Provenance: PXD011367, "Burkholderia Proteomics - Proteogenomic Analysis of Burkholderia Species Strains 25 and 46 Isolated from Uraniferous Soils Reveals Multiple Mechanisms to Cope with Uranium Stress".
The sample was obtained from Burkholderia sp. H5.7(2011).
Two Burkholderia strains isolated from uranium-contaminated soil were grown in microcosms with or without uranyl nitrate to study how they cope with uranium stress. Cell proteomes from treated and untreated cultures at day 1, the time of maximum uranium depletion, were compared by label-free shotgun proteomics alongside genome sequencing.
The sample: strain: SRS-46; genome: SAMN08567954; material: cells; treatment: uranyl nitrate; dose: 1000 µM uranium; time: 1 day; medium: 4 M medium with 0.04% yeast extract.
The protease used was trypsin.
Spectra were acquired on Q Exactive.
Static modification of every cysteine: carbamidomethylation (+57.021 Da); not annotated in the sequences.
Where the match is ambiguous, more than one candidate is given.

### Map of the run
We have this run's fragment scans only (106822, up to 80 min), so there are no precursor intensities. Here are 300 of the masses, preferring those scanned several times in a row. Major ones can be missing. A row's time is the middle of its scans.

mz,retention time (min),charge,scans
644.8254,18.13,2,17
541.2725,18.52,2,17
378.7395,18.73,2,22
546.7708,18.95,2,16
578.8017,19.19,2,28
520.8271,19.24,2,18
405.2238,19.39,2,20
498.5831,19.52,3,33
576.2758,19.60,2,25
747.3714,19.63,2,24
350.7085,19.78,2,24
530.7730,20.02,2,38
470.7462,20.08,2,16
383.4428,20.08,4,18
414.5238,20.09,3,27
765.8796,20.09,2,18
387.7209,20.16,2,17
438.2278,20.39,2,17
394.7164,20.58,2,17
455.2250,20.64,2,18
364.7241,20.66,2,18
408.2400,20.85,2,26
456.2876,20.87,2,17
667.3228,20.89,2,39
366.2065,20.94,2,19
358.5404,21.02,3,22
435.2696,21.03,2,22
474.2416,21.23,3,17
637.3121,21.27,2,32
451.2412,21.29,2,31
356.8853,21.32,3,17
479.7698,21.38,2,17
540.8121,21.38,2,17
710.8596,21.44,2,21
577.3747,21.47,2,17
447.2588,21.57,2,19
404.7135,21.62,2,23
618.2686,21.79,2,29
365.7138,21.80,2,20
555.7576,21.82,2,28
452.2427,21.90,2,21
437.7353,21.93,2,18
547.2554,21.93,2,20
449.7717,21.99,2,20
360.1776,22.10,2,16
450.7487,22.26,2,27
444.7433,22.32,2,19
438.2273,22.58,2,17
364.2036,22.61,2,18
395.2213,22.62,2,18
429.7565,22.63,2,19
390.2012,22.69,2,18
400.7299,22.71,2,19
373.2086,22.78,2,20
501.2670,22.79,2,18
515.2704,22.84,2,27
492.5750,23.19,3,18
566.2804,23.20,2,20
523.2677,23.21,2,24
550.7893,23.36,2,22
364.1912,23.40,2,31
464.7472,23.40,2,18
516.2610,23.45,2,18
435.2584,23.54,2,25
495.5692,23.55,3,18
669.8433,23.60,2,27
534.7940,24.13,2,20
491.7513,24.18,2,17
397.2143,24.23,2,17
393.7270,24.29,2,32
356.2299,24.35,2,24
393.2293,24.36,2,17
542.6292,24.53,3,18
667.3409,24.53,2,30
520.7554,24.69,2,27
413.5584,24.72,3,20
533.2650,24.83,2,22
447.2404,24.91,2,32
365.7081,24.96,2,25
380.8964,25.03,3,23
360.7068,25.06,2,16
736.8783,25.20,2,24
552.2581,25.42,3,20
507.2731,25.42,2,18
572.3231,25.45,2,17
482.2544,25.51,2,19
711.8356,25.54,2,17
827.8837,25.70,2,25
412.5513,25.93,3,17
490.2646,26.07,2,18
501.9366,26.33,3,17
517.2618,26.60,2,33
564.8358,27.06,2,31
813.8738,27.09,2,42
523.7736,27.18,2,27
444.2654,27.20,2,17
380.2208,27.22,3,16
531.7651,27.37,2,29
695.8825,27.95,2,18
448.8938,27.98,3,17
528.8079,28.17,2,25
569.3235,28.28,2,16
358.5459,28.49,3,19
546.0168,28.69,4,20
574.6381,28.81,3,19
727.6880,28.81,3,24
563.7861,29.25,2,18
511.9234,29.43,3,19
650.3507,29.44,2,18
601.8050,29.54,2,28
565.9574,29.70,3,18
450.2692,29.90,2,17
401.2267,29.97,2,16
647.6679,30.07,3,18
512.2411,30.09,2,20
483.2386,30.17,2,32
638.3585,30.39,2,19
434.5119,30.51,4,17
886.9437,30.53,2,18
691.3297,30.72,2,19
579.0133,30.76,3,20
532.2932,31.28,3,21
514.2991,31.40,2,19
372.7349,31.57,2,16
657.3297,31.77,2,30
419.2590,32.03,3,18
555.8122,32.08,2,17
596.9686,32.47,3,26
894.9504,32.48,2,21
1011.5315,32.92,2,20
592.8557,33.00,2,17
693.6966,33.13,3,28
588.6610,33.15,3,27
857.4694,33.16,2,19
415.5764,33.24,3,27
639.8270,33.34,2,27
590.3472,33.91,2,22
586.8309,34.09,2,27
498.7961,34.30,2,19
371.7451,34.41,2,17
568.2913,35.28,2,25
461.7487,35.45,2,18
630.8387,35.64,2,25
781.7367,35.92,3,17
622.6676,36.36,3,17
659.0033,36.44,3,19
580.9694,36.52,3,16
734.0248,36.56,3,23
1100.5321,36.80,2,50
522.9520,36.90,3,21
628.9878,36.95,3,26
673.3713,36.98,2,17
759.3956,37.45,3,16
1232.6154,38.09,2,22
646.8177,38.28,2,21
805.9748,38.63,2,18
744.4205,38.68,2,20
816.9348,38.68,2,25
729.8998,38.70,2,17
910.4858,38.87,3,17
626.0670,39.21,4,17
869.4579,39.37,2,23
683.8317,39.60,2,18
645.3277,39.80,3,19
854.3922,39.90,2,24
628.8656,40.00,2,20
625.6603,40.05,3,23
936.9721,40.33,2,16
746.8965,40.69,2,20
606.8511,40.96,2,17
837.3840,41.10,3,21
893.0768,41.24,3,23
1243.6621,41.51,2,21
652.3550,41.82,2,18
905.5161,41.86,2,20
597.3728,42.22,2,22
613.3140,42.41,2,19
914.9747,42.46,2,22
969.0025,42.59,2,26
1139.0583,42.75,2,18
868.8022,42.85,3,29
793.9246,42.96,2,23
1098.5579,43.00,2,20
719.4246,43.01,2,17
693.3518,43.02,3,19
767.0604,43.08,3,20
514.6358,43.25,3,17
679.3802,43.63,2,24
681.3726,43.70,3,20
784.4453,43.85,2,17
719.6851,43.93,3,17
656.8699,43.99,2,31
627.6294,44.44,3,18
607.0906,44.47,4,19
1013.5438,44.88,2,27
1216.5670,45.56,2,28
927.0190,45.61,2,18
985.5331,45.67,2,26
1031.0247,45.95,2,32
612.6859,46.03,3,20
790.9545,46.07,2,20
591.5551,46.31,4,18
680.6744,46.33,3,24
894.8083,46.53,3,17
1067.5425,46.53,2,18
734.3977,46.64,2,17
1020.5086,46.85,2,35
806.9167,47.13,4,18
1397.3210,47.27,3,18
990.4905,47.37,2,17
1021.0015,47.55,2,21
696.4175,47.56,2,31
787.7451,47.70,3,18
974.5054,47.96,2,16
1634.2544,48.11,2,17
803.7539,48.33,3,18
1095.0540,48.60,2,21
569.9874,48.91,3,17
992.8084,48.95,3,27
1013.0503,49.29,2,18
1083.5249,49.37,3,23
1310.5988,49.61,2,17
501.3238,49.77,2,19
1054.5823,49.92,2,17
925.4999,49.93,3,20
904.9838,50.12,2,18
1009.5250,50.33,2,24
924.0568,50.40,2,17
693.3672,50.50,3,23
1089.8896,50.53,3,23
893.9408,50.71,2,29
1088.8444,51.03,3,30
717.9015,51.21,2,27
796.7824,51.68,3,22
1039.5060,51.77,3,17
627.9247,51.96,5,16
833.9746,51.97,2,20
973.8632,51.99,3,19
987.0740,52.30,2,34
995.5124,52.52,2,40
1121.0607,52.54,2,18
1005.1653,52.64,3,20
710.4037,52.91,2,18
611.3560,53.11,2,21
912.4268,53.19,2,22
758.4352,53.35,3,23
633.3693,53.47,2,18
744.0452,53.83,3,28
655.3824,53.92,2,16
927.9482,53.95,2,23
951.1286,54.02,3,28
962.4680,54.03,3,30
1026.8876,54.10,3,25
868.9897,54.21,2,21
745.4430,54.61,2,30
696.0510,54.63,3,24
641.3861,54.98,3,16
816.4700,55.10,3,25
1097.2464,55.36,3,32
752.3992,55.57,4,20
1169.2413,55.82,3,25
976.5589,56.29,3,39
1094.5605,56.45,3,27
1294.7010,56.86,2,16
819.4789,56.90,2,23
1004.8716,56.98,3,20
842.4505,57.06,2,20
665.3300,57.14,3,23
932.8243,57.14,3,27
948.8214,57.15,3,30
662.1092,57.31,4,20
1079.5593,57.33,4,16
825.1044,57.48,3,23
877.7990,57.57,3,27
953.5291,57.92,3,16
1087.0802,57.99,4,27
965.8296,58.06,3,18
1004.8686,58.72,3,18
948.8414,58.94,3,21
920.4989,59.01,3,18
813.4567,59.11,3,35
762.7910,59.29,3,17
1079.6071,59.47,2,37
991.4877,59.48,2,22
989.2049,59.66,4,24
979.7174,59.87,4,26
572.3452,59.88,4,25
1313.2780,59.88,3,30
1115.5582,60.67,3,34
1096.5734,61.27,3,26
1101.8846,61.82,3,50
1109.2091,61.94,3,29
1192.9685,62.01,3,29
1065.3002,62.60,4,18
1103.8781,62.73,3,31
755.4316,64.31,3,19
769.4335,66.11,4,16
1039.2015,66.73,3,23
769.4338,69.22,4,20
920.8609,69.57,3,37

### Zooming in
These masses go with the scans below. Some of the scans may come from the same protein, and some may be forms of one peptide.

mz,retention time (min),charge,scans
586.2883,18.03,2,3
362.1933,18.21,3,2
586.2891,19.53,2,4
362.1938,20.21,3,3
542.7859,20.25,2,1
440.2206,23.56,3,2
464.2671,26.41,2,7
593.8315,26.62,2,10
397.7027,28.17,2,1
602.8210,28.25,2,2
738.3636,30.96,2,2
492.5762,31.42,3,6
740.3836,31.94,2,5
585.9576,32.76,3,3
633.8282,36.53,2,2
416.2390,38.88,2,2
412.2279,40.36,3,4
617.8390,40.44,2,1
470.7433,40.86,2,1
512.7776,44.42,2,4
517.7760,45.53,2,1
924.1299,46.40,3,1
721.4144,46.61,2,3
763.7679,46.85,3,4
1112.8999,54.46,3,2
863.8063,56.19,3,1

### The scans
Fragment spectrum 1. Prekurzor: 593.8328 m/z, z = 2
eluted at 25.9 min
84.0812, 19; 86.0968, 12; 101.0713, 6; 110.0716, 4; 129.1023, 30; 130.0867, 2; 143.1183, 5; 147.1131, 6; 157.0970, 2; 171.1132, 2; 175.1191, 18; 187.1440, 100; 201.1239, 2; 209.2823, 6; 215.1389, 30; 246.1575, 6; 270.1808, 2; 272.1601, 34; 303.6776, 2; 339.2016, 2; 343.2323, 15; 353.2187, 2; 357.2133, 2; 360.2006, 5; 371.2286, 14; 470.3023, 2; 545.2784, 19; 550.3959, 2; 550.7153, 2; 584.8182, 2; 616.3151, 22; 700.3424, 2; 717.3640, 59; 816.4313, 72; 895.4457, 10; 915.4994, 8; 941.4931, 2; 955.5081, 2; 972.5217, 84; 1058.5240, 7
Identified fragments:
86.0968,L/I immonium
101.0713,Q immonium
129.1023,internal GV-CO
143.1183,internal IG-CO
157.0970,internal GV
171.1132,internal IG
175.1191,y1
187.1440,a2
201.1239,internal VT
215.1389,b2
270.1808,internal IGV
272.1601,b3
343.2323,a4
353.2187,b4-H2O
357.2133,internal GVVT
360.2006,y3
371.2286,b4
545.2784,y5
616.3151,y6
700.3424,y7-NH3
717.3640,y7
816.4313,y8
915.4994,y9
972.5217,y10
Rank 1: TIGVVTAGQGQR
Confidence in the match: confident

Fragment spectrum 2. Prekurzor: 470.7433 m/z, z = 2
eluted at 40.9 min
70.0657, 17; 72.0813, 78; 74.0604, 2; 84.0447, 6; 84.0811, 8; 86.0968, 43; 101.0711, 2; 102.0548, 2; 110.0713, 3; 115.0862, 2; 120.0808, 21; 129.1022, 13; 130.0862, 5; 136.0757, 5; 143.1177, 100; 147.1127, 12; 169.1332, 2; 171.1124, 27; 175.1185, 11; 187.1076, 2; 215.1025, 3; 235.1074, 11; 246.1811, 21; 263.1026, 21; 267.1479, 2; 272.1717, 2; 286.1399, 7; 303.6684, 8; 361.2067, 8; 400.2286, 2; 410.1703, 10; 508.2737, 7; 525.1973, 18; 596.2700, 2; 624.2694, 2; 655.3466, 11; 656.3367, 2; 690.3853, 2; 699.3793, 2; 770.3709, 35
Identified fragments:
72.0813,V immonium
84.0811,K-NH3 immonium
120.0808,F immonium
129.1022,y1-H2O
130.0862,y1-NH3
143.1177,a2
147.1127,y1
171.1124,b2
187.1076,internal VD-CO
215.1025,internal VD
235.1074,internal DF-CO
246.1811,y2
263.1026,internal DF
286.1399,b3
361.2067,y3
410.1703,internal DFF
508.2737,y4
525.1973,internal DFFD
655.3466,y5
770.3709,y6
Rank 1: AVDFFDVK
Confidence in the match: confident

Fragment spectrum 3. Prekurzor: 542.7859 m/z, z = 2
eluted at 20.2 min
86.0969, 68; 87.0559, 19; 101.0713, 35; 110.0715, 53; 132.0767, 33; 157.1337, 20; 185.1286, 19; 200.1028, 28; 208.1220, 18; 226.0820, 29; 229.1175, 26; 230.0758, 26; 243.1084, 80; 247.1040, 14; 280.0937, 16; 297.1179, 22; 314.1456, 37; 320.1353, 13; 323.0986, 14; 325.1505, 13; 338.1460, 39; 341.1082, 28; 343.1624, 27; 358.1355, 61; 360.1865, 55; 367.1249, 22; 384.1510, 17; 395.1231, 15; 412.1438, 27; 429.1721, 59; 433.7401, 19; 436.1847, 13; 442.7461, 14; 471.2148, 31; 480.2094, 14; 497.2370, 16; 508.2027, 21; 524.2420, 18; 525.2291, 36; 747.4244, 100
Identified fragments:
86.0969,L/I immonium
110.0715,H immonium
320.1353,b3-H2O
338.1460,b3
442.7461,y8 2+
747.4244,y7
Rank 1: AEHPALHPGR
Confidence in the match: possible

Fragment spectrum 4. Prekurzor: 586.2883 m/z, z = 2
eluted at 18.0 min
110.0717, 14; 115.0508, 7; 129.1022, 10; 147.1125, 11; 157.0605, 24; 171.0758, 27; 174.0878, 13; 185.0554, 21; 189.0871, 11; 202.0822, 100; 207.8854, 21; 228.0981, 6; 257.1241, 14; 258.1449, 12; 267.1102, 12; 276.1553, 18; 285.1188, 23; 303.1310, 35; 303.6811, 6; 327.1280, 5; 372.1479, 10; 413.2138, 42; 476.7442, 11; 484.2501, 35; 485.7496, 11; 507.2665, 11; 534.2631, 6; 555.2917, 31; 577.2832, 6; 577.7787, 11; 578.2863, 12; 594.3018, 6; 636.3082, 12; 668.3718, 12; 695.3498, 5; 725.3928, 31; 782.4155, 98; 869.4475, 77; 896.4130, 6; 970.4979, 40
Identified fragments:
110.0717,H immonium
115.0508,internal GG
129.1022,y1-H2O
147.1125,y1
171.0758,internal TS-H2O
174.0878,a2
185.0554,b2-NH3
189.0871,internal TS
202.0822,b2
258.1449,y2-H2O
267.1102,internal HE
276.1553,y2
285.1188,b3-H2O
303.1310,b3
372.1479,b4-H2O
413.2138,y3
476.7442,y10-H2O 2+
484.2501,y4
485.7496,y10 2+
534.2631,y11-NH3 2+
555.2917,y5
577.2832,precursor-H2O 2+
577.7787,precursor-NH3 2+
668.3718,y6
725.3928,y7
782.4155,y8
869.4475,y9
896.4130,b10
970.4979,y10
Rank 1: SNTSGGLAAHEK
Confidence in the match: confident

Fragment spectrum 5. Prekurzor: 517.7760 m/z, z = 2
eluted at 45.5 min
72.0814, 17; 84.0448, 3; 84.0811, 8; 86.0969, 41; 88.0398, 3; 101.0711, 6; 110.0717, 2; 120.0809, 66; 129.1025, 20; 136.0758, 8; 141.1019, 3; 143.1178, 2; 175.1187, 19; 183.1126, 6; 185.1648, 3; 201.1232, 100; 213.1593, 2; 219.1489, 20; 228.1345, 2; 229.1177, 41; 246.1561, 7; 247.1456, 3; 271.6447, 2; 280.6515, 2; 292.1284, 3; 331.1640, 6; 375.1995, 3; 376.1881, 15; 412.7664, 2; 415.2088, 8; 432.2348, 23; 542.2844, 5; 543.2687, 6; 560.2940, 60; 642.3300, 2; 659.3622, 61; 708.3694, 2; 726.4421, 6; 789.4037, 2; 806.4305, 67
Identified fragments:
72.0814,V immonium
84.0448,Q-NH3 immonium
86.0969,L/I immonium
88.0398,a1
101.0711,Q immonium
120.0809,F immonium
175.1187,y1
201.1232,a2
219.1489,internal FV-CO
228.1345,internal VQ
229.1177,b2
246.1561,y2
247.1456,internal FV
280.6515,y4 2+
375.1995,internal FVQ
376.1881,b3
415.2088,y3-NH3
432.2348,y3
542.2844,y4-H2O
543.2687,y4-NH3
560.2940,y4
642.3300,y5-NH3
659.3622,y5
806.4305,y6
Rank 1: DLFVQWAR
Confidence in the match: confident

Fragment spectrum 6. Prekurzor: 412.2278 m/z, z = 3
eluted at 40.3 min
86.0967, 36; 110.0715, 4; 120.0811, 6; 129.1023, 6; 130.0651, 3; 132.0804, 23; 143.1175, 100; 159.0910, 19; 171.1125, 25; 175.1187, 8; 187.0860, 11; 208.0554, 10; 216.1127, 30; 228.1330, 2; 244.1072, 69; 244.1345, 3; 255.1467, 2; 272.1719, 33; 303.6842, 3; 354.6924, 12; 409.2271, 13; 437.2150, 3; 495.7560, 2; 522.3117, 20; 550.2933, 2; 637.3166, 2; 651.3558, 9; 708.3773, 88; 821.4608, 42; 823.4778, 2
Identified fragments:
86.0967,L/I immonium
110.0715,H immonium
143.1175,a2
159.0910,W immonium
171.1125,b2
175.1187,y1
216.1127,internal GW-CO
228.1330,b3
244.1072,internal GW
255.1467,y2-NH3
272.1719,y2
354.6924,y6 2+
409.2271,y3
437.2150,internal GELH
495.7560,y8-NH3 2+
522.3117,y4
651.3558,y5
708.3773,y6
821.4608,y7
Rank 1: AVGWIGELHPR
Confidence in the match: confident

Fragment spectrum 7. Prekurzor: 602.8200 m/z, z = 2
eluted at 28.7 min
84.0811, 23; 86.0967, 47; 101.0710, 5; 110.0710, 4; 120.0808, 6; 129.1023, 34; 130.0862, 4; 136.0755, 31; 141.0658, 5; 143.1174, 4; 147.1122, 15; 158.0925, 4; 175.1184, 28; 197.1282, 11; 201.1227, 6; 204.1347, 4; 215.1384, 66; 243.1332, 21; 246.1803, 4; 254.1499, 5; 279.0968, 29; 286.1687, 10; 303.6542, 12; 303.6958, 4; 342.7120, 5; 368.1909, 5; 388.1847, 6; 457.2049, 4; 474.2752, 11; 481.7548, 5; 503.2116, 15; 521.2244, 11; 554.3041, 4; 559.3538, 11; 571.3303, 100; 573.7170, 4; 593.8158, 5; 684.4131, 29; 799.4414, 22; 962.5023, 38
Identified fragments:
84.0811,K-NH3 immonium
86.0967,L/I immonium
136.0755,Y immonium
158.0925,y1-NH3
175.1184,y1
215.1384,a2
243.1332,b2
279.0968,internal YD
286.1687,y6 2+
342.7120,y7 2+
388.1847,b3-H2O
474.2752,y5
481.7548,y9 2+
503.2116,b4-H2O
521.2244,b4
554.3041,y6-NH3
571.3303,y6
593.8158,precursor-H2O 2+
684.4131,y7
799.4414,y8
962.5023,y9
Rank 1: EIYDLPGGGKR
Confidence in the match: confident

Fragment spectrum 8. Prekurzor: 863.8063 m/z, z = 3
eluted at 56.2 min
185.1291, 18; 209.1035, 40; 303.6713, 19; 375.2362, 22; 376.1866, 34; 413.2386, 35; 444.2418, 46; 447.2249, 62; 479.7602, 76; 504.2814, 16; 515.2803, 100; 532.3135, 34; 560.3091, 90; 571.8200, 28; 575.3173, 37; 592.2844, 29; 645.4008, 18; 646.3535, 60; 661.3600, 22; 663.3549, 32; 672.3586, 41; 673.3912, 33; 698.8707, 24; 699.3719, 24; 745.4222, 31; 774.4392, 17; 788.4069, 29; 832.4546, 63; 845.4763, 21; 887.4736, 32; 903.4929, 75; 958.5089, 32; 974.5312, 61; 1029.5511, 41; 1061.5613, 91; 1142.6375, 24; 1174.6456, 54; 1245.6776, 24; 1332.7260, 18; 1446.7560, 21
Identified fragments: none made
Rank 1: none found

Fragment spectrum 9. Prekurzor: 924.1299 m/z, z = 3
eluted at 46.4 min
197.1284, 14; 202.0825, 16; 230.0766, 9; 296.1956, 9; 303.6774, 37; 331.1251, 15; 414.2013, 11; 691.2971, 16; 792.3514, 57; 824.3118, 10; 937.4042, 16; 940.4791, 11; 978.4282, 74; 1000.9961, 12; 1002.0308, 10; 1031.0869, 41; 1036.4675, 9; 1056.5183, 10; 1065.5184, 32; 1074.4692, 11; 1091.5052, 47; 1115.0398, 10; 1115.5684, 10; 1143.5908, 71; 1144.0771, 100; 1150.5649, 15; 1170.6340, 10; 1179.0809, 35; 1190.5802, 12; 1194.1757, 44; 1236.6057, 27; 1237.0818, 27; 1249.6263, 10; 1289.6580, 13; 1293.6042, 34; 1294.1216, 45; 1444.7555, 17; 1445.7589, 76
Identified fragments:
202.0825,internal ND-CO
230.0766,internal ND
414.2013,b4
691.2971,y6
792.3514,y7
978.4282,y8
1000.9961,y17 2+
1056.5183,y18-H2O 2+
1065.5184,y18 2+
1074.4692,y9-NH3
1091.5052,y9
1115.0398,y19 2+
1143.5908,y20 2+
1179.0809,y21 2+
1190.5802,y10
1236.6057,y22 2+
1289.6580,y11
1293.6042,y23 2+
Rank 1: ALNDAGVETERPIDVVIWTNEEGSR
Confidence in the match: confident

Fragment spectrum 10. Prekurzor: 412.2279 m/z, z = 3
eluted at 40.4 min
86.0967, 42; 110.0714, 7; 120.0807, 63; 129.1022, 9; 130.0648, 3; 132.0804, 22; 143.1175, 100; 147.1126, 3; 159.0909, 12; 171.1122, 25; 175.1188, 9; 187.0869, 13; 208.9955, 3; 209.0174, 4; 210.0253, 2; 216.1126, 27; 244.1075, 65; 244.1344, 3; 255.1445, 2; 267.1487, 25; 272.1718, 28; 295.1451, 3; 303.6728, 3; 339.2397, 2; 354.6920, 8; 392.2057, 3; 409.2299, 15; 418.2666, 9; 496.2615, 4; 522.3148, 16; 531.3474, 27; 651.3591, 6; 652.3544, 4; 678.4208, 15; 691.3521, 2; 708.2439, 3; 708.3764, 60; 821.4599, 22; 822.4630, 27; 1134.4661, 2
Same precursor as scan 6 and at about the same time. Shared peaks include scan 6's y1, y2, y3, y4, y5, y6, y6 2+ and y7.
Identified fragments:
86.0967,L/I immonium
110.0714,H immonium
143.1175,a2
159.0909,W immonium
171.1122,b2
175.1188,y1
216.1126,internal GW-CO
244.1075,internal GW
255.1445,y2-NH3
272.1718,y2
354.6920,y6 2+
392.2057,y3-NH3
409.2299,y3
522.3148,y4
651.3591,y5
691.3521,y6-NH3
708.3764,y6
821.4599,y7
Rank 1: AVGWIGELHPR
Confidence in the match: confident

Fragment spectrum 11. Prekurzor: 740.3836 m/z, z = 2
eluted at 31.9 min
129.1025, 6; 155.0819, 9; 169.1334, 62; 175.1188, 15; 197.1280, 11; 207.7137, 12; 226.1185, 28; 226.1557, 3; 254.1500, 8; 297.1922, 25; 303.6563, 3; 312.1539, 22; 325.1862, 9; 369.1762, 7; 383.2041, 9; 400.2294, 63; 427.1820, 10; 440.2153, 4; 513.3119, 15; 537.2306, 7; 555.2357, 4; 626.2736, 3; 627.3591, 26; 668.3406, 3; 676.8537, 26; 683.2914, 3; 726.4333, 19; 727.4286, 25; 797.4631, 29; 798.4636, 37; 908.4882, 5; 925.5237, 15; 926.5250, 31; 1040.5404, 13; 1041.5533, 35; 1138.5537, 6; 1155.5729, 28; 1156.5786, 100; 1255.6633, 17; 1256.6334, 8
Identified fragments:
175.1188,y1
226.1185,b3
254.1500,internal GPV
297.1922,a4
312.1539,internal PVD
325.1862,b4
369.1762,internal GPVD
383.2041,y3-NH3
400.2294,y3
427.1820,internal PVDD
440.2153,b5
513.3119,y4
537.2306,b6-H2O
555.2357,b6
626.2736,internal PVDDQA
627.3591,y5
683.2914,b7
726.4333,y6
797.4631,y7
908.4882,y8-NH3
925.5237,y8
1040.5404,y9
1138.5537,y10-NH3
1155.5729,y10
Rank 1: AGPVDDQAVNLPQR
Confidence in the match: confident

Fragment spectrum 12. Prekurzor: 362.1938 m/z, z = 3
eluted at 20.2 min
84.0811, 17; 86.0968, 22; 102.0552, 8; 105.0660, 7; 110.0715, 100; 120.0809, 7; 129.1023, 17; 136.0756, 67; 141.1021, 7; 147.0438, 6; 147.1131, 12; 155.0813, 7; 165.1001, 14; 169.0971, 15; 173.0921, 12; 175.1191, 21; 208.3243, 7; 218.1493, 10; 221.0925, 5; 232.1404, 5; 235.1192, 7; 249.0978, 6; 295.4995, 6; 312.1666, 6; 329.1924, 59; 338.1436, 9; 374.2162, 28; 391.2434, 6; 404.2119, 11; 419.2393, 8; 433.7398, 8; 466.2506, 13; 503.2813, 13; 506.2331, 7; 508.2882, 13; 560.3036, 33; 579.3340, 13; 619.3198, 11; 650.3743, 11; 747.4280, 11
Identified fragments:
86.0968,L/I immonium
102.0552,E immonium
110.0715,H immonium
141.1021,internal PA-CO
155.0813,internal PG
165.1001,y3 2+
169.0971,internal PA
173.0921,a2
175.1191,y1
232.1404,y2
235.1192,internal HP
295.4995,y8 3+
312.1666,y3-NH3
329.1924,y3
338.1436,b3
374.2162,y7 2+
419.2393,internal HPAL
466.2506,y4
506.2331,b5
579.3340,y5
619.3198,b6
650.3743,y6
747.4280,y7
Rank 1: AEHPALHPGR
Confidence in the match: confident

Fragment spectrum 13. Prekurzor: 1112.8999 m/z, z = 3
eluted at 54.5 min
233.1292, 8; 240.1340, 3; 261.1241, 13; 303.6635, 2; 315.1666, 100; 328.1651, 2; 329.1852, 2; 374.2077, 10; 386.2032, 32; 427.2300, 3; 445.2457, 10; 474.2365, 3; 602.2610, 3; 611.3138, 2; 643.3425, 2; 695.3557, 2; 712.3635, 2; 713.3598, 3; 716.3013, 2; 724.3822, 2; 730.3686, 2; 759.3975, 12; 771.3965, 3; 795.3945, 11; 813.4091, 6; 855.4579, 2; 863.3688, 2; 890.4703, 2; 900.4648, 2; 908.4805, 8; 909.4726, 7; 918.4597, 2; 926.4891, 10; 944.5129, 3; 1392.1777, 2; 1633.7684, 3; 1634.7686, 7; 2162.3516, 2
Identified fragments: none made
Rank 1: no peptide assigned

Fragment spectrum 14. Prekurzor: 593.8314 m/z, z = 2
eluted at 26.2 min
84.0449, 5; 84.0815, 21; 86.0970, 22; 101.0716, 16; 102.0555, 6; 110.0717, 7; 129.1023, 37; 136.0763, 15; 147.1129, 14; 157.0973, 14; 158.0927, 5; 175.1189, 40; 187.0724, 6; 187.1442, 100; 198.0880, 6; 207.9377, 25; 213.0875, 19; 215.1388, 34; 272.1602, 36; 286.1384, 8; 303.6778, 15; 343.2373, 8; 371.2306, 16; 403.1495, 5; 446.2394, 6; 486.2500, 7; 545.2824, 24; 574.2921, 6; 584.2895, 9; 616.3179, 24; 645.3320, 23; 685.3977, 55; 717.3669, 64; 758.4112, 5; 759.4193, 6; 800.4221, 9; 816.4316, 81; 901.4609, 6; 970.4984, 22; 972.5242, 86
Same precursor as scan 1 and at about the same time. Shared peaks include that scan's b3, b4, y1, y5, y6, y7, y8 and y10.
Identified fragments:
84.0449,Q-NH3 immonium
86.0970,L/I immonium
101.0716,Q immonium
129.1023,internal GV-CO
157.0973,internal GV
158.0927,y1-NH3
175.1189,y1
187.1442,a2
215.1388,b2
272.1602,b3
343.2373,a4
371.2306,b4
545.2824,y5
616.3179,y6
717.3669,y7
816.4316,y8
972.5242,y10
Rank 1: TIGVVTAGQGQR
Confidence in the match: confident
Likely interfering peptide: QSPDIAQGVDR, charge 2, m/z 593.30; its peaks: y4 446.2394, y5 574.2921, y6 645.3320, y9 970.4984

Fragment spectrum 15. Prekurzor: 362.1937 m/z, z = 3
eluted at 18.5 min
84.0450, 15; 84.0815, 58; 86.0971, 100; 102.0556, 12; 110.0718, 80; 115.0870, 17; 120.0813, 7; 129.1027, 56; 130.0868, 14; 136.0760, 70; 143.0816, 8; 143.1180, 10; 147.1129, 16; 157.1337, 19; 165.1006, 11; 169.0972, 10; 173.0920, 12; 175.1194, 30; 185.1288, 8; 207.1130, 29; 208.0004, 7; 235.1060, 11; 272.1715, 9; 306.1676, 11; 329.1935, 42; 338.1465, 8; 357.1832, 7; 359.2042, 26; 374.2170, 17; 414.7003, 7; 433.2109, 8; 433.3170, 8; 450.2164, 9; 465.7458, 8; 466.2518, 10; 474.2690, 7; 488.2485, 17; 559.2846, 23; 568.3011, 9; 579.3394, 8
The same precursor as scan 12, but 2 min earlier. Shared peaks include that scan's b3, y1, y3, y3 2+, y4, y5 and y7 2+.
Identified fragments:
84.0450,E-H2O immonium
86.0971,L/I immonium
102.0556,E immonium
110.0718,H immonium
165.1006,y3 2+
173.0920,a2
175.1194,y1
329.1935,y3
338.1465,b3
374.2170,y7 2+
466.2518,y4
579.3394,y5
Rank 1: AEHPALHPGR
Confidence in the match: confident

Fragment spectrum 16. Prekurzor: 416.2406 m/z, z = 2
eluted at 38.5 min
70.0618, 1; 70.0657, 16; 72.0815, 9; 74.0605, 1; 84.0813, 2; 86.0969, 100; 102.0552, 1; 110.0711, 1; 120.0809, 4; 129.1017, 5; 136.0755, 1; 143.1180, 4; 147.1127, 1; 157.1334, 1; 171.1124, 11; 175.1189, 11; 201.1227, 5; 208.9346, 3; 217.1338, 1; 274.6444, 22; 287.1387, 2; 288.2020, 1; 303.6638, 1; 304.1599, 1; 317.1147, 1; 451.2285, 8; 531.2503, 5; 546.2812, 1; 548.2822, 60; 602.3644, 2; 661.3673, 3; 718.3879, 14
Identified fragments:
70.0657,P immonium
86.0969,L/I immonium
102.0552,E immonium
120.0809,F immonium
143.1180,a2
171.1124,b2
175.1189,y1
274.6444,y4 2+
304.1599,y2
451.2285,y3
531.2503,y4-NH3
548.2822,y4
661.3673,y5
718.3879,y6
Rank 1: LGLPFER
Confidence in the match: confident

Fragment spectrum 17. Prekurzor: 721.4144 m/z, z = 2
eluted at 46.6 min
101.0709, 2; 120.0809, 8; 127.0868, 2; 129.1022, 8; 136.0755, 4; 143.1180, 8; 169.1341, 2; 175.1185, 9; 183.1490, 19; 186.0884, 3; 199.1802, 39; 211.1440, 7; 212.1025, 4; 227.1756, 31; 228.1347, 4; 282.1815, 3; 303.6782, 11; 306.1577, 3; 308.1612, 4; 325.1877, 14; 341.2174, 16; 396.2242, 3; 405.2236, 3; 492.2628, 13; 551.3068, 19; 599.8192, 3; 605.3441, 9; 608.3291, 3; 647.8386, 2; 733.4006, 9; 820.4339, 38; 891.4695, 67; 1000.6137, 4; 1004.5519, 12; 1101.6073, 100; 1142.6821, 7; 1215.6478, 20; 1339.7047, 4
Identified fragments:
101.0709,Q immonium
175.1185,y1
183.1490,internal PI-CO
199.1802,a2
211.1440,internal PI
212.1025,internal NP
227.1756,b2
228.1347,internal LN
282.1815,internal PIA
306.1577,y2
325.1877,internal LNP
341.2174,b3
396.2242,internal NPIA
405.2236,y3
492.2628,y4
551.3068,y10 2+
599.8192,y11-NH3 2+
605.3441,y5
608.3291,y11 2+
733.4006,y6
820.4339,y7
891.4695,y8
1004.5519,y9
1101.6073,y10
1215.6478,y11
Rank 1: LLNPIASQLSVMR
Confidence in the match: confident

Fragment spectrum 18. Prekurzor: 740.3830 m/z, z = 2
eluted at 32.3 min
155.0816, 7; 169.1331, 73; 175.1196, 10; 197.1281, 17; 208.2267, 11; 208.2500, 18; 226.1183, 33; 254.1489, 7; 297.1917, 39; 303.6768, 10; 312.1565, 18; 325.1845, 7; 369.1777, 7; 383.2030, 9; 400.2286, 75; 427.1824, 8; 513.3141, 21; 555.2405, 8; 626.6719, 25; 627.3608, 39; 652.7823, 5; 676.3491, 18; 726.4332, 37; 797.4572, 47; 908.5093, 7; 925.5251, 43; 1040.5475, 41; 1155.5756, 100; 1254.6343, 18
Same precursor as scan 11 and at about the same time. The peaks in common include that scan's y3, y4, y5, y6, y7, y8, y9 and y10.
Identified fragments:
155.0816,internal GP
169.1331,internal PV-CO
175.1196,y1
197.1281,internal PV
226.1183,b3
254.1489,internal GPV
297.1917,a4
312.1565,internal PVD
325.1845,b4
369.1777,internal GPVD
383.2030,y3-NH3
400.2286,y3
427.1824,internal PVDD
513.3141,y4
555.2405,b6
627.3608,y5
676.3491,y12 2+
726.4332,y6
797.4572,y7
908.5093,y8-NH3
925.5251,y8
1040.5475,y9
1155.5756,y10
1254.6343,y11
Rank 1: AGPVDDQAVNLPQR
Confidence in the match: confident

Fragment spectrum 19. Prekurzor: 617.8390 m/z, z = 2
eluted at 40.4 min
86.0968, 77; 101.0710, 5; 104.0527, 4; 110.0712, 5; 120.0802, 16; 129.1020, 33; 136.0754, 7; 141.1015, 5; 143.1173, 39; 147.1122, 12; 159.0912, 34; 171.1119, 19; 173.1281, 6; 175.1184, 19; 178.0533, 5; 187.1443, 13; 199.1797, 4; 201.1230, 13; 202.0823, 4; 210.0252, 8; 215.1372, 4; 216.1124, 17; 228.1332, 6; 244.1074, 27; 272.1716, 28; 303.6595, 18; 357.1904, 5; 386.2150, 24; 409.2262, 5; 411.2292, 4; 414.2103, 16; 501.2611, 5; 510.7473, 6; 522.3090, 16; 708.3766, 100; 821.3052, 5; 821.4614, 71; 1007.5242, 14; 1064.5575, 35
The same neutral mass as scan 10, in a different charge state and at about the same time. Recurring here: scan 10's b2, y1, y2, y3, y4, y6 and y7.
Identified fragments:
86.0968,L/I immonium
110.0712,H immonium
143.1173,a2
159.0912,W immonium
171.1119,b2
175.1184,y1
216.1124,internal GW-CO
228.1332,b3
244.1074,internal GW
272.1716,y2
357.1904,internal GWI
386.2150,a4
409.2262,y3
411.2292,y7 2+
414.2103,b4
522.3090,y4
708.3766,y6
821.4614,y7
1007.5242,y8
1064.5575,y9
Rank 1: AVGWIGELHPR
Confidence in the match: confident

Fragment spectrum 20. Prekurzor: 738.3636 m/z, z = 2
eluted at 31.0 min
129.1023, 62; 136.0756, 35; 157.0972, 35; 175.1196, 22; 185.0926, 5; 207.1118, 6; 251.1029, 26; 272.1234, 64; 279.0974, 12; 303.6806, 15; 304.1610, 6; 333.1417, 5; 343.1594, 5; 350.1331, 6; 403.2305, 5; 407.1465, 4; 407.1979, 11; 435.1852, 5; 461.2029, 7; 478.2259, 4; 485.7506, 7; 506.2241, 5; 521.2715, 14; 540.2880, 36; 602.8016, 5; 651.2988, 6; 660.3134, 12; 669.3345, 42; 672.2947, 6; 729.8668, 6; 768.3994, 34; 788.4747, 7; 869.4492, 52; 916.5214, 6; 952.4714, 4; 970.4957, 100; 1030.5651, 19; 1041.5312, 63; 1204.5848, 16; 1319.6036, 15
Identified fragments:
129.1023,a2
136.0756,Y immonium
157.0972,b2
175.1196,y1
251.1029,internal DY-CO
272.1234,b3
279.0974,internal DY
304.1610,y2
350.1331,internal DYA
403.2305,y3
435.1852,b4
478.2259,a5
485.7506,y8 2+
506.2241,b5
521.2715,y9 2+
540.2880,y4
602.8016,y10 2+
651.2988,b12 2+
660.3134,y11 2+
669.3345,y5
768.3994,y6
869.4492,y7
970.4957,y8
1041.5312,y9
1204.5848,y10
Rank 1: GVDYATTVEHVER
Confidence in the match: confident

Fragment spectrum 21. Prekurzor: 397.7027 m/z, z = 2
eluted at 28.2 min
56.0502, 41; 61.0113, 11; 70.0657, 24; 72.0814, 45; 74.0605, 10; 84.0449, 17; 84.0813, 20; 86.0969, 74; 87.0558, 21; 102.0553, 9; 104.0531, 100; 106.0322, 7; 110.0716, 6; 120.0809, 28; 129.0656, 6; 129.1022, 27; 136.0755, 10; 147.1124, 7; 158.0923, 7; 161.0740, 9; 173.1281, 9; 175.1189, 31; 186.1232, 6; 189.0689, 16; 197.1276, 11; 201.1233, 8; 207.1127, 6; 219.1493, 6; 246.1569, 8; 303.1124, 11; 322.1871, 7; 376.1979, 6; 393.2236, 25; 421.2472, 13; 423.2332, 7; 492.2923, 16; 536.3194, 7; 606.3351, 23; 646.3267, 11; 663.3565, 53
Identified fragments:
72.0814,V immonium
87.0558,N immonium
104.0531,M immonium
120.0809,F immonium
158.0923,y1-NH3
161.0740,a2
175.1189,y1
189.0689,b2
246.1569,y2
303.1124,b3
376.1979,y3-NH3
393.2236,y3
492.2923,y4
606.3351,y5
646.3267,y6-NH3
663.3565,y6
Rank 1: MGNVFAR
Confidence in the match: confident

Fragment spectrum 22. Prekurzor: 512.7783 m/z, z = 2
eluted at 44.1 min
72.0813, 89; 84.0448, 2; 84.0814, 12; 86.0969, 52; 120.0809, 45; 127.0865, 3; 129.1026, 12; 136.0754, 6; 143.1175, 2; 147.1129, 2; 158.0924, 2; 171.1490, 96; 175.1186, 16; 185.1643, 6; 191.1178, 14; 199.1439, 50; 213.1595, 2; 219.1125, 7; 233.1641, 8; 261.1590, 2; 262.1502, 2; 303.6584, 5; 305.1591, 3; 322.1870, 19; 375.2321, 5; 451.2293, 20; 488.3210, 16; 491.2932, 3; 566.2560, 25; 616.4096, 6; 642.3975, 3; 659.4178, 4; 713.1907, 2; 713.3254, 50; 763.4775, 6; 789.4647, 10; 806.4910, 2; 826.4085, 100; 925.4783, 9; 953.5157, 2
Identified fragments:
72.0813,V immonium
84.0448,E-H2O immonium
86.0969,L/I immonium
120.0809,F immonium
158.0924,y1-NH3
171.1490,a2
175.1186,y1
185.1643,internal VL-CO
199.1439,b2
213.1595,internal VL
233.1641,internal LF-CO
261.1590,internal LF
305.1591,y2-NH3
322.1870,y2
451.2293,y3
566.2560,y4
713.3254,y5
826.4085,y6
925.4783,y7
Rank 1: VVLFDEFR
Confidence in the match: confident

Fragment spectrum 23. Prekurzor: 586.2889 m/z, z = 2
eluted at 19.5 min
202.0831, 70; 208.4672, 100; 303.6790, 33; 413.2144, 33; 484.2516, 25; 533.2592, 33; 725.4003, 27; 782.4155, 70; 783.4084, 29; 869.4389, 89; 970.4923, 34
The same precursor as scan 4. The peaks in common include that scan's b2, y3, y4, y7, y8, y9 and y10.
Identified fragments:
202.0831,b2
413.2144,y3
484.2516,y4
725.4003,y7
782.4155,y8
869.4389,y9
970.4923,y10
Rank 1: SNTSGGLAAHEK
Confidence in the match: confident

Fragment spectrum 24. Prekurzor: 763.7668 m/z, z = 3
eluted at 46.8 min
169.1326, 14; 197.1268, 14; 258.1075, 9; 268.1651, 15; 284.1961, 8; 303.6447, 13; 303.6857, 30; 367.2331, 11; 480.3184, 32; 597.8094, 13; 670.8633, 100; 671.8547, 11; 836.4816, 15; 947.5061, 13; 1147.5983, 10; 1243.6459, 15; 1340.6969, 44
Identified fragments:
169.1326,a2
197.1268,b2
258.1075,internal GAE
268.1651,internal PVA
284.1961,internal VAL
367.2331,b4
480.3184,b5
670.8633,y13 2+
836.4816,b9
1243.6459,y12
1340.6969,y13
Rank 1: VPVALVGAELPPAEEGGKPFAIK
Confidence in the match: probable

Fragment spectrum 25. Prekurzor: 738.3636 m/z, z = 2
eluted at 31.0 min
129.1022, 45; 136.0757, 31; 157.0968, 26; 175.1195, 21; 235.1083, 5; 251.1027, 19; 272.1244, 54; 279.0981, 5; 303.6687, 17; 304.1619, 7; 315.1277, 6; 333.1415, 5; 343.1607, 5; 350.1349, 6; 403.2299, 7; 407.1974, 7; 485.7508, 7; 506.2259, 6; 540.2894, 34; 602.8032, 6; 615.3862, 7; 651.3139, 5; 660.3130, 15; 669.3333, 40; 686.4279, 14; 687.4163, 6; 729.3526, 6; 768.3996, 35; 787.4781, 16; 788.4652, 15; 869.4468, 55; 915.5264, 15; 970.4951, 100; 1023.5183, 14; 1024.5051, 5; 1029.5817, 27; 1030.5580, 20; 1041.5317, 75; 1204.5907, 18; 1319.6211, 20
The same precursor as scan 20 and at about the same time. Recurring here: scan 20's y6, y7, y8, y8 2+, y9, y10, y10 2+ and y11 2+.
Identified fragments:
129.1022,a2
136.0757,Y immonium
157.0968,b2
175.1195,y1
235.1083,internal YA
251.1027,internal DY-CO
272.1244,b3
279.0981,internal DY
304.1619,y2
350.1349,internal DYA
403.2299,y3
485.7508,y8 2+
506.2259,b5
540.2894,y4
602.8032,y10 2+
660.3130,y11 2+
669.3333,y5
729.3526,precursor-H2O 2+
768.3996,y6
869.4468,y7
970.4951,y8
1023.5183,y9-H2O
1024.5051,y9-NH3
1041.5317,y9
1204.5907,y10
1319.6211,y11
Rank 1: GVDYATTVEHVER
Confidence in the match: confident

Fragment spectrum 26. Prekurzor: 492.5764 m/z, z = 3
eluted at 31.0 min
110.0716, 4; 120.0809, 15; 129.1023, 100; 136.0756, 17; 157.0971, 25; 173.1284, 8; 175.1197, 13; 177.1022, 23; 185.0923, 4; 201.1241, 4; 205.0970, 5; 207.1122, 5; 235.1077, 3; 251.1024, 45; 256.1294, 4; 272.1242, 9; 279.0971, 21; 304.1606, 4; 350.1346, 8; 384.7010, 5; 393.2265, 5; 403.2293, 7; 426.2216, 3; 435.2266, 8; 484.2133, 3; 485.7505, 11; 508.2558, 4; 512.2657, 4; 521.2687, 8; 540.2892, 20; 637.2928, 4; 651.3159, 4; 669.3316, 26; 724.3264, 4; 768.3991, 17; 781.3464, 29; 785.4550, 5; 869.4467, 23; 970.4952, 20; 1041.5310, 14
Same neutral mass as scan 20, at another charge and at about the same time. The peaks in common include that scan's y4, y5, y6, y7, y8, y8 2+, y9 and y9 2+.
Identified fragments:
110.0716,H immonium
129.1023,a2
136.0756,Y immonium
157.0971,b2
173.1284,internal TV-CO
175.1197,y1
201.1241,internal TV
207.1122,internal YA-CO
235.1077,internal YA
251.1024,internal DY-CO
272.1242,b3
279.0971,internal DY
304.1606,y2
350.1346,internal DYA
384.7010,y6 2+
403.2293,y3
426.2216,y7-H2O 2+
435.2266,y7 2+
485.7505,y8 2+
512.2657,y9-H2O 2+
521.2687,y9 2+
540.2892,y4
669.3316,y5
768.3991,y6
869.4467,y7
970.4952,y8
1041.5310,y9
Rank 1: GVDYATTVEHVER
Confidence in the match: confident

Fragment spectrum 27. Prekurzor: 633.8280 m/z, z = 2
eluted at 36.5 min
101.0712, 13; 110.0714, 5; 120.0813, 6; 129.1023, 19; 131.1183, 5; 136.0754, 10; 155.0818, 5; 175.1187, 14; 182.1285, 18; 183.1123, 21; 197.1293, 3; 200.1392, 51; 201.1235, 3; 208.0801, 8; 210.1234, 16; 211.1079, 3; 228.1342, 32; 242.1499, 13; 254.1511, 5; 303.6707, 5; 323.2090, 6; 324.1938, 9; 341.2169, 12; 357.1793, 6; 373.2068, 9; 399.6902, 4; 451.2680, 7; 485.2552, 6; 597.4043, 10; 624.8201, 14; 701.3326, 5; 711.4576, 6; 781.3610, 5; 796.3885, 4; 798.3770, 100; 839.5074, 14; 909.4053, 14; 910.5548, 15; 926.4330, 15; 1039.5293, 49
Identified fragments:
101.0712,a1
120.0813,F immonium
136.0754,Y immonium
175.1187,y1
200.1392,a2
210.1234,b2-H2O
211.1079,b2-NH3
228.1342,b2
242.1499,internal LQ
323.2090,b3-H2O
324.1938,b3-NH3
341.2169,b3
399.6902,y6 2+
451.2680,b4-H2O
485.2552,y3
624.8201,precursor-H2O 2+
701.3326,y5
781.3610,y6-NH3
798.3770,y6
909.4053,y7-NH3
926.4330,y7
1039.5293,y8
Rank 1: QVLQPSEFYR
Confidence in the match: confident

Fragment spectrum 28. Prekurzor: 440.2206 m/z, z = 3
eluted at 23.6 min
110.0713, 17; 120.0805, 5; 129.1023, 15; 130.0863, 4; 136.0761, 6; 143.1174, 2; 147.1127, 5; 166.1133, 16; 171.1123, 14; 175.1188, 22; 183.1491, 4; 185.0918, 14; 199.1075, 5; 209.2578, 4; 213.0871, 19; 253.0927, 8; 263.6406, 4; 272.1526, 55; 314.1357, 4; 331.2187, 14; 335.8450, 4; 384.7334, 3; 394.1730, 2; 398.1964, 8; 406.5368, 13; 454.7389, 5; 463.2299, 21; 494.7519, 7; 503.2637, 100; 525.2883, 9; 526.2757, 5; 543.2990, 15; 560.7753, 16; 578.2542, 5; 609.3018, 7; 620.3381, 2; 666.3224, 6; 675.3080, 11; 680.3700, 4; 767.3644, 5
Identified fragments:
110.0713,H immonium
166.1133,y2 2+
171.1123,a2
175.1188,y1
185.0918,internal PD-CO
199.1075,b2
213.0871,internal PD
253.0927,internal HD
263.6406,y4-NH3 2+
272.1526,y4 2+
314.1357,b3
331.2187,y2
335.8450,y8 3+
398.1964,y6 2+
406.5368,y10 3+
454.7389,y7 2+
463.2299,internal DPLH
494.7519,y8-NH3 2+
503.2637,y8 2+
525.2883,y4-H2O
526.2757,y4-NH3
543.2990,y4
560.7753,y9 2+
609.3018,y10 2+
675.3080,internal PDPLHD
Rank 1: TPDPLHDPDRR
Confidence in the match: confident

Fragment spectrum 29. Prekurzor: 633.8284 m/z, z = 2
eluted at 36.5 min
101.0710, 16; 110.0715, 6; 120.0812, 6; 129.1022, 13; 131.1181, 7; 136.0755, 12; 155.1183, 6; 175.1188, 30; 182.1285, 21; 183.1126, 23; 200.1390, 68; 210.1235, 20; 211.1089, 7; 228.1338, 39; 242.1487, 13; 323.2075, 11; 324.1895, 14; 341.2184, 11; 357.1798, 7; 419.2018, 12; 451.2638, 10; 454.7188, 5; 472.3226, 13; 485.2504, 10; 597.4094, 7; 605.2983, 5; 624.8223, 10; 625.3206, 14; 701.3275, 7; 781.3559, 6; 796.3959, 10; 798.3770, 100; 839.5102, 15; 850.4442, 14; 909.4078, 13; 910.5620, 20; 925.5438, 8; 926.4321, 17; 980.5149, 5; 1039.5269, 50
The same precursor as scan 27 and at about the same time. Recurring here: scan 27's b2, b3, y1, y3, y5, y6, y7 and y8.
Identified fragments:
101.0710,a1
120.0812,F immonium
136.0755,Y immonium
175.1188,y1
200.1390,a2
210.1235,b2-H2O
211.1089,b2-NH3
228.1338,b2
242.1487,internal LQ
323.2075,b3-H2O
324.1895,b3-NH3
341.2184,b3
451.2638,b4-H2O
454.7188,y7-H2O 2+
485.2504,y3
624.8223,precursor-H2O 2+
625.3206,precursor-H2O 2+ iso1
701.3275,y5
781.3559,y6-NH3
798.3770,y6
909.4078,y7-NH3
926.4321,y7
1039.5269,y8
Rank 1: QVLQPSEFYR
Confidence in the match: confident

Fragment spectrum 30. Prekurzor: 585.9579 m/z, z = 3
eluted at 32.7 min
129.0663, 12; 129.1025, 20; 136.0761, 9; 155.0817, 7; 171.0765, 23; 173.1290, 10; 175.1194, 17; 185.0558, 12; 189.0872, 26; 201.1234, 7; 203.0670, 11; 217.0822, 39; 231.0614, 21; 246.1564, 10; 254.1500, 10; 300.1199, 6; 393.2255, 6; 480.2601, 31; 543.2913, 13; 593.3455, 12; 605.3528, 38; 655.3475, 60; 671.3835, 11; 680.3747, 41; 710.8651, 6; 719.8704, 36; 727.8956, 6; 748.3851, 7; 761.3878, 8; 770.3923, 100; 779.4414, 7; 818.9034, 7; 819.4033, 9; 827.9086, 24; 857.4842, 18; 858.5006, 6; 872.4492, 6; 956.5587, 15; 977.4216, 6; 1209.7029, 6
Identified fragments:
175.1194,y1
203.0670,a2
231.0614,b2
246.1564,y2
254.1500,internal PGV
543.2913,y5
605.3528,y12 2+
671.3835,y6
727.8956,y15 2+
857.4842,y8
956.5587,y9
1209.7029,y12
Rank 1: DDAGGMPGVVSVKPAEAR
Confidence in the match: probable

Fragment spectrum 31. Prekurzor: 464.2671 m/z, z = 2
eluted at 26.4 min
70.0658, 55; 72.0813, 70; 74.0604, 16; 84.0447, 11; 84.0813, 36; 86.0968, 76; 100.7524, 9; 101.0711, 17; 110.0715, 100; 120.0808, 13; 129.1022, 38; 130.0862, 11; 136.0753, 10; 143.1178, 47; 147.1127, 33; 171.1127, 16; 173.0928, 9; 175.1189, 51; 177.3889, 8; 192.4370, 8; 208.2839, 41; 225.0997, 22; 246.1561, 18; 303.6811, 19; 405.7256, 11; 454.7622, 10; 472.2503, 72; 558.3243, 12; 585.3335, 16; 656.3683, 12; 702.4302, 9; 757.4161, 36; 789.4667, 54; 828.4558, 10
Identified fragments:
70.0658,P immonium
72.0813,V immonium
74.0604,T immonium
84.0447,E-H2O immonium
86.0968,L/I immonium
143.1178,a2
171.1127,b2
173.0928,internal AT
175.1189,y1
246.1561,y2
405.7256,y8-H2O 2+
472.2503,y4
585.3335,y5
656.3683,y6
757.4161,y7
828.4558,y8
Rank 1: VATALPEAR
Confidence in the match: confident

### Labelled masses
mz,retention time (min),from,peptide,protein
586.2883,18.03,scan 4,SNTSGGLAAHEK,pheT
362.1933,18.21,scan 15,AEHPALHPGR,pheT
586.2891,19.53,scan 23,SNTSGGLAAHEK,pheT
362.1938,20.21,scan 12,AEHPALHPGR,pheT
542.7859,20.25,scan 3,AEHPALHPGR (uncertain),"pheT, if the peptide is right"
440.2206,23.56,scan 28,TPDPLHDPDRR,Lipoprotein transmembrane (A0AA88Z4T7)
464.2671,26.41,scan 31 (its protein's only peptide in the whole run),VATALPEAR,Peptidase M61 (A0A1R1JAY9) (rests on one peptide)
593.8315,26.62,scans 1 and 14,TIGVVTAGQGQR,Zn-dependent hydrolase (A0AAW3MTV6)
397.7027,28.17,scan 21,MGNVFAR,Zn-dependent hydrolase (A0AAW3MTV6)
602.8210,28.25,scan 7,EIYDLPGGGKR,Lipoprotein transmembrane (A0AA88Z4T7)
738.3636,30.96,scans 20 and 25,GVDYATTVEHVER,pheT
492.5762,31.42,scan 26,GVDYATTVEHVER,pheT
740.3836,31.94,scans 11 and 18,AGPVDDQAVNLPQR,a variant or close relative of pheT
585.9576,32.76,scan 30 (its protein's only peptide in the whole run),DDAGGMPGVVSVKPAEAR,DUF4136 domain-containing protein (A0A8I1AMS4) (rests on one peptide)
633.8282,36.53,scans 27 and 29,QVLQPSEFYR,Lipoprotein transmembrane (A0AA88Z4T7)
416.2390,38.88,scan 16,LGLPFER,pheT
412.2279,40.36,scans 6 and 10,AVGWIGELHPR,pheT
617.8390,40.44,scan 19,AVGWIGELHPR,pheT
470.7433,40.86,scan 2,AVDFFDVK,pheT
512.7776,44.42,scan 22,VVLFDEFR,pheT
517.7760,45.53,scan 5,DLFVQWAR,Zn-dependent hydrolase (A0AAW3MTV6)
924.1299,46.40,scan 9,ALNDAGVETERPIDVVIWTNEEGSR,Zn-dependent hydrolase (A0AAW3MTV6)
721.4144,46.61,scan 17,LLNPIASQLSVMR,pheT
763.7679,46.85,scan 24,VPVALVGAELPPAEEGGKPFAIK,pheT
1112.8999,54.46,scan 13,unknown,-
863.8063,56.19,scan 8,unknown,-

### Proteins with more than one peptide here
- Scans 1, 5, 9, 14 and 21: 4 peptides of Zn-dependent hydrolase (WJ96_00280, A0AAW3MTV6, Burkholderia ubonensis). These scans cover residues 49-56, 67-73, 114-138 and 209-220 of its 419 residues.
- Scans 2, 4, 6, 10, 11, 12, 15, 16, 17, 18, 19, 20, 22, 23, 24, 25 and 26: 10 peptides of Phenylalanine--tRNA ligase beta subunit (pheT, A0A124SR75, Burkholderia cepacia) or of its close relatives. Scan 3 may belong here too.
- Scans 7, 27, 28 and 29: 3 peptides of Lipoprotein transmembrane (DM43_5068, A0AA88Z4T7, Burkholderia cepacia). These scans cover residues 48-58, 86-95 and 157-167 of its 170 residues.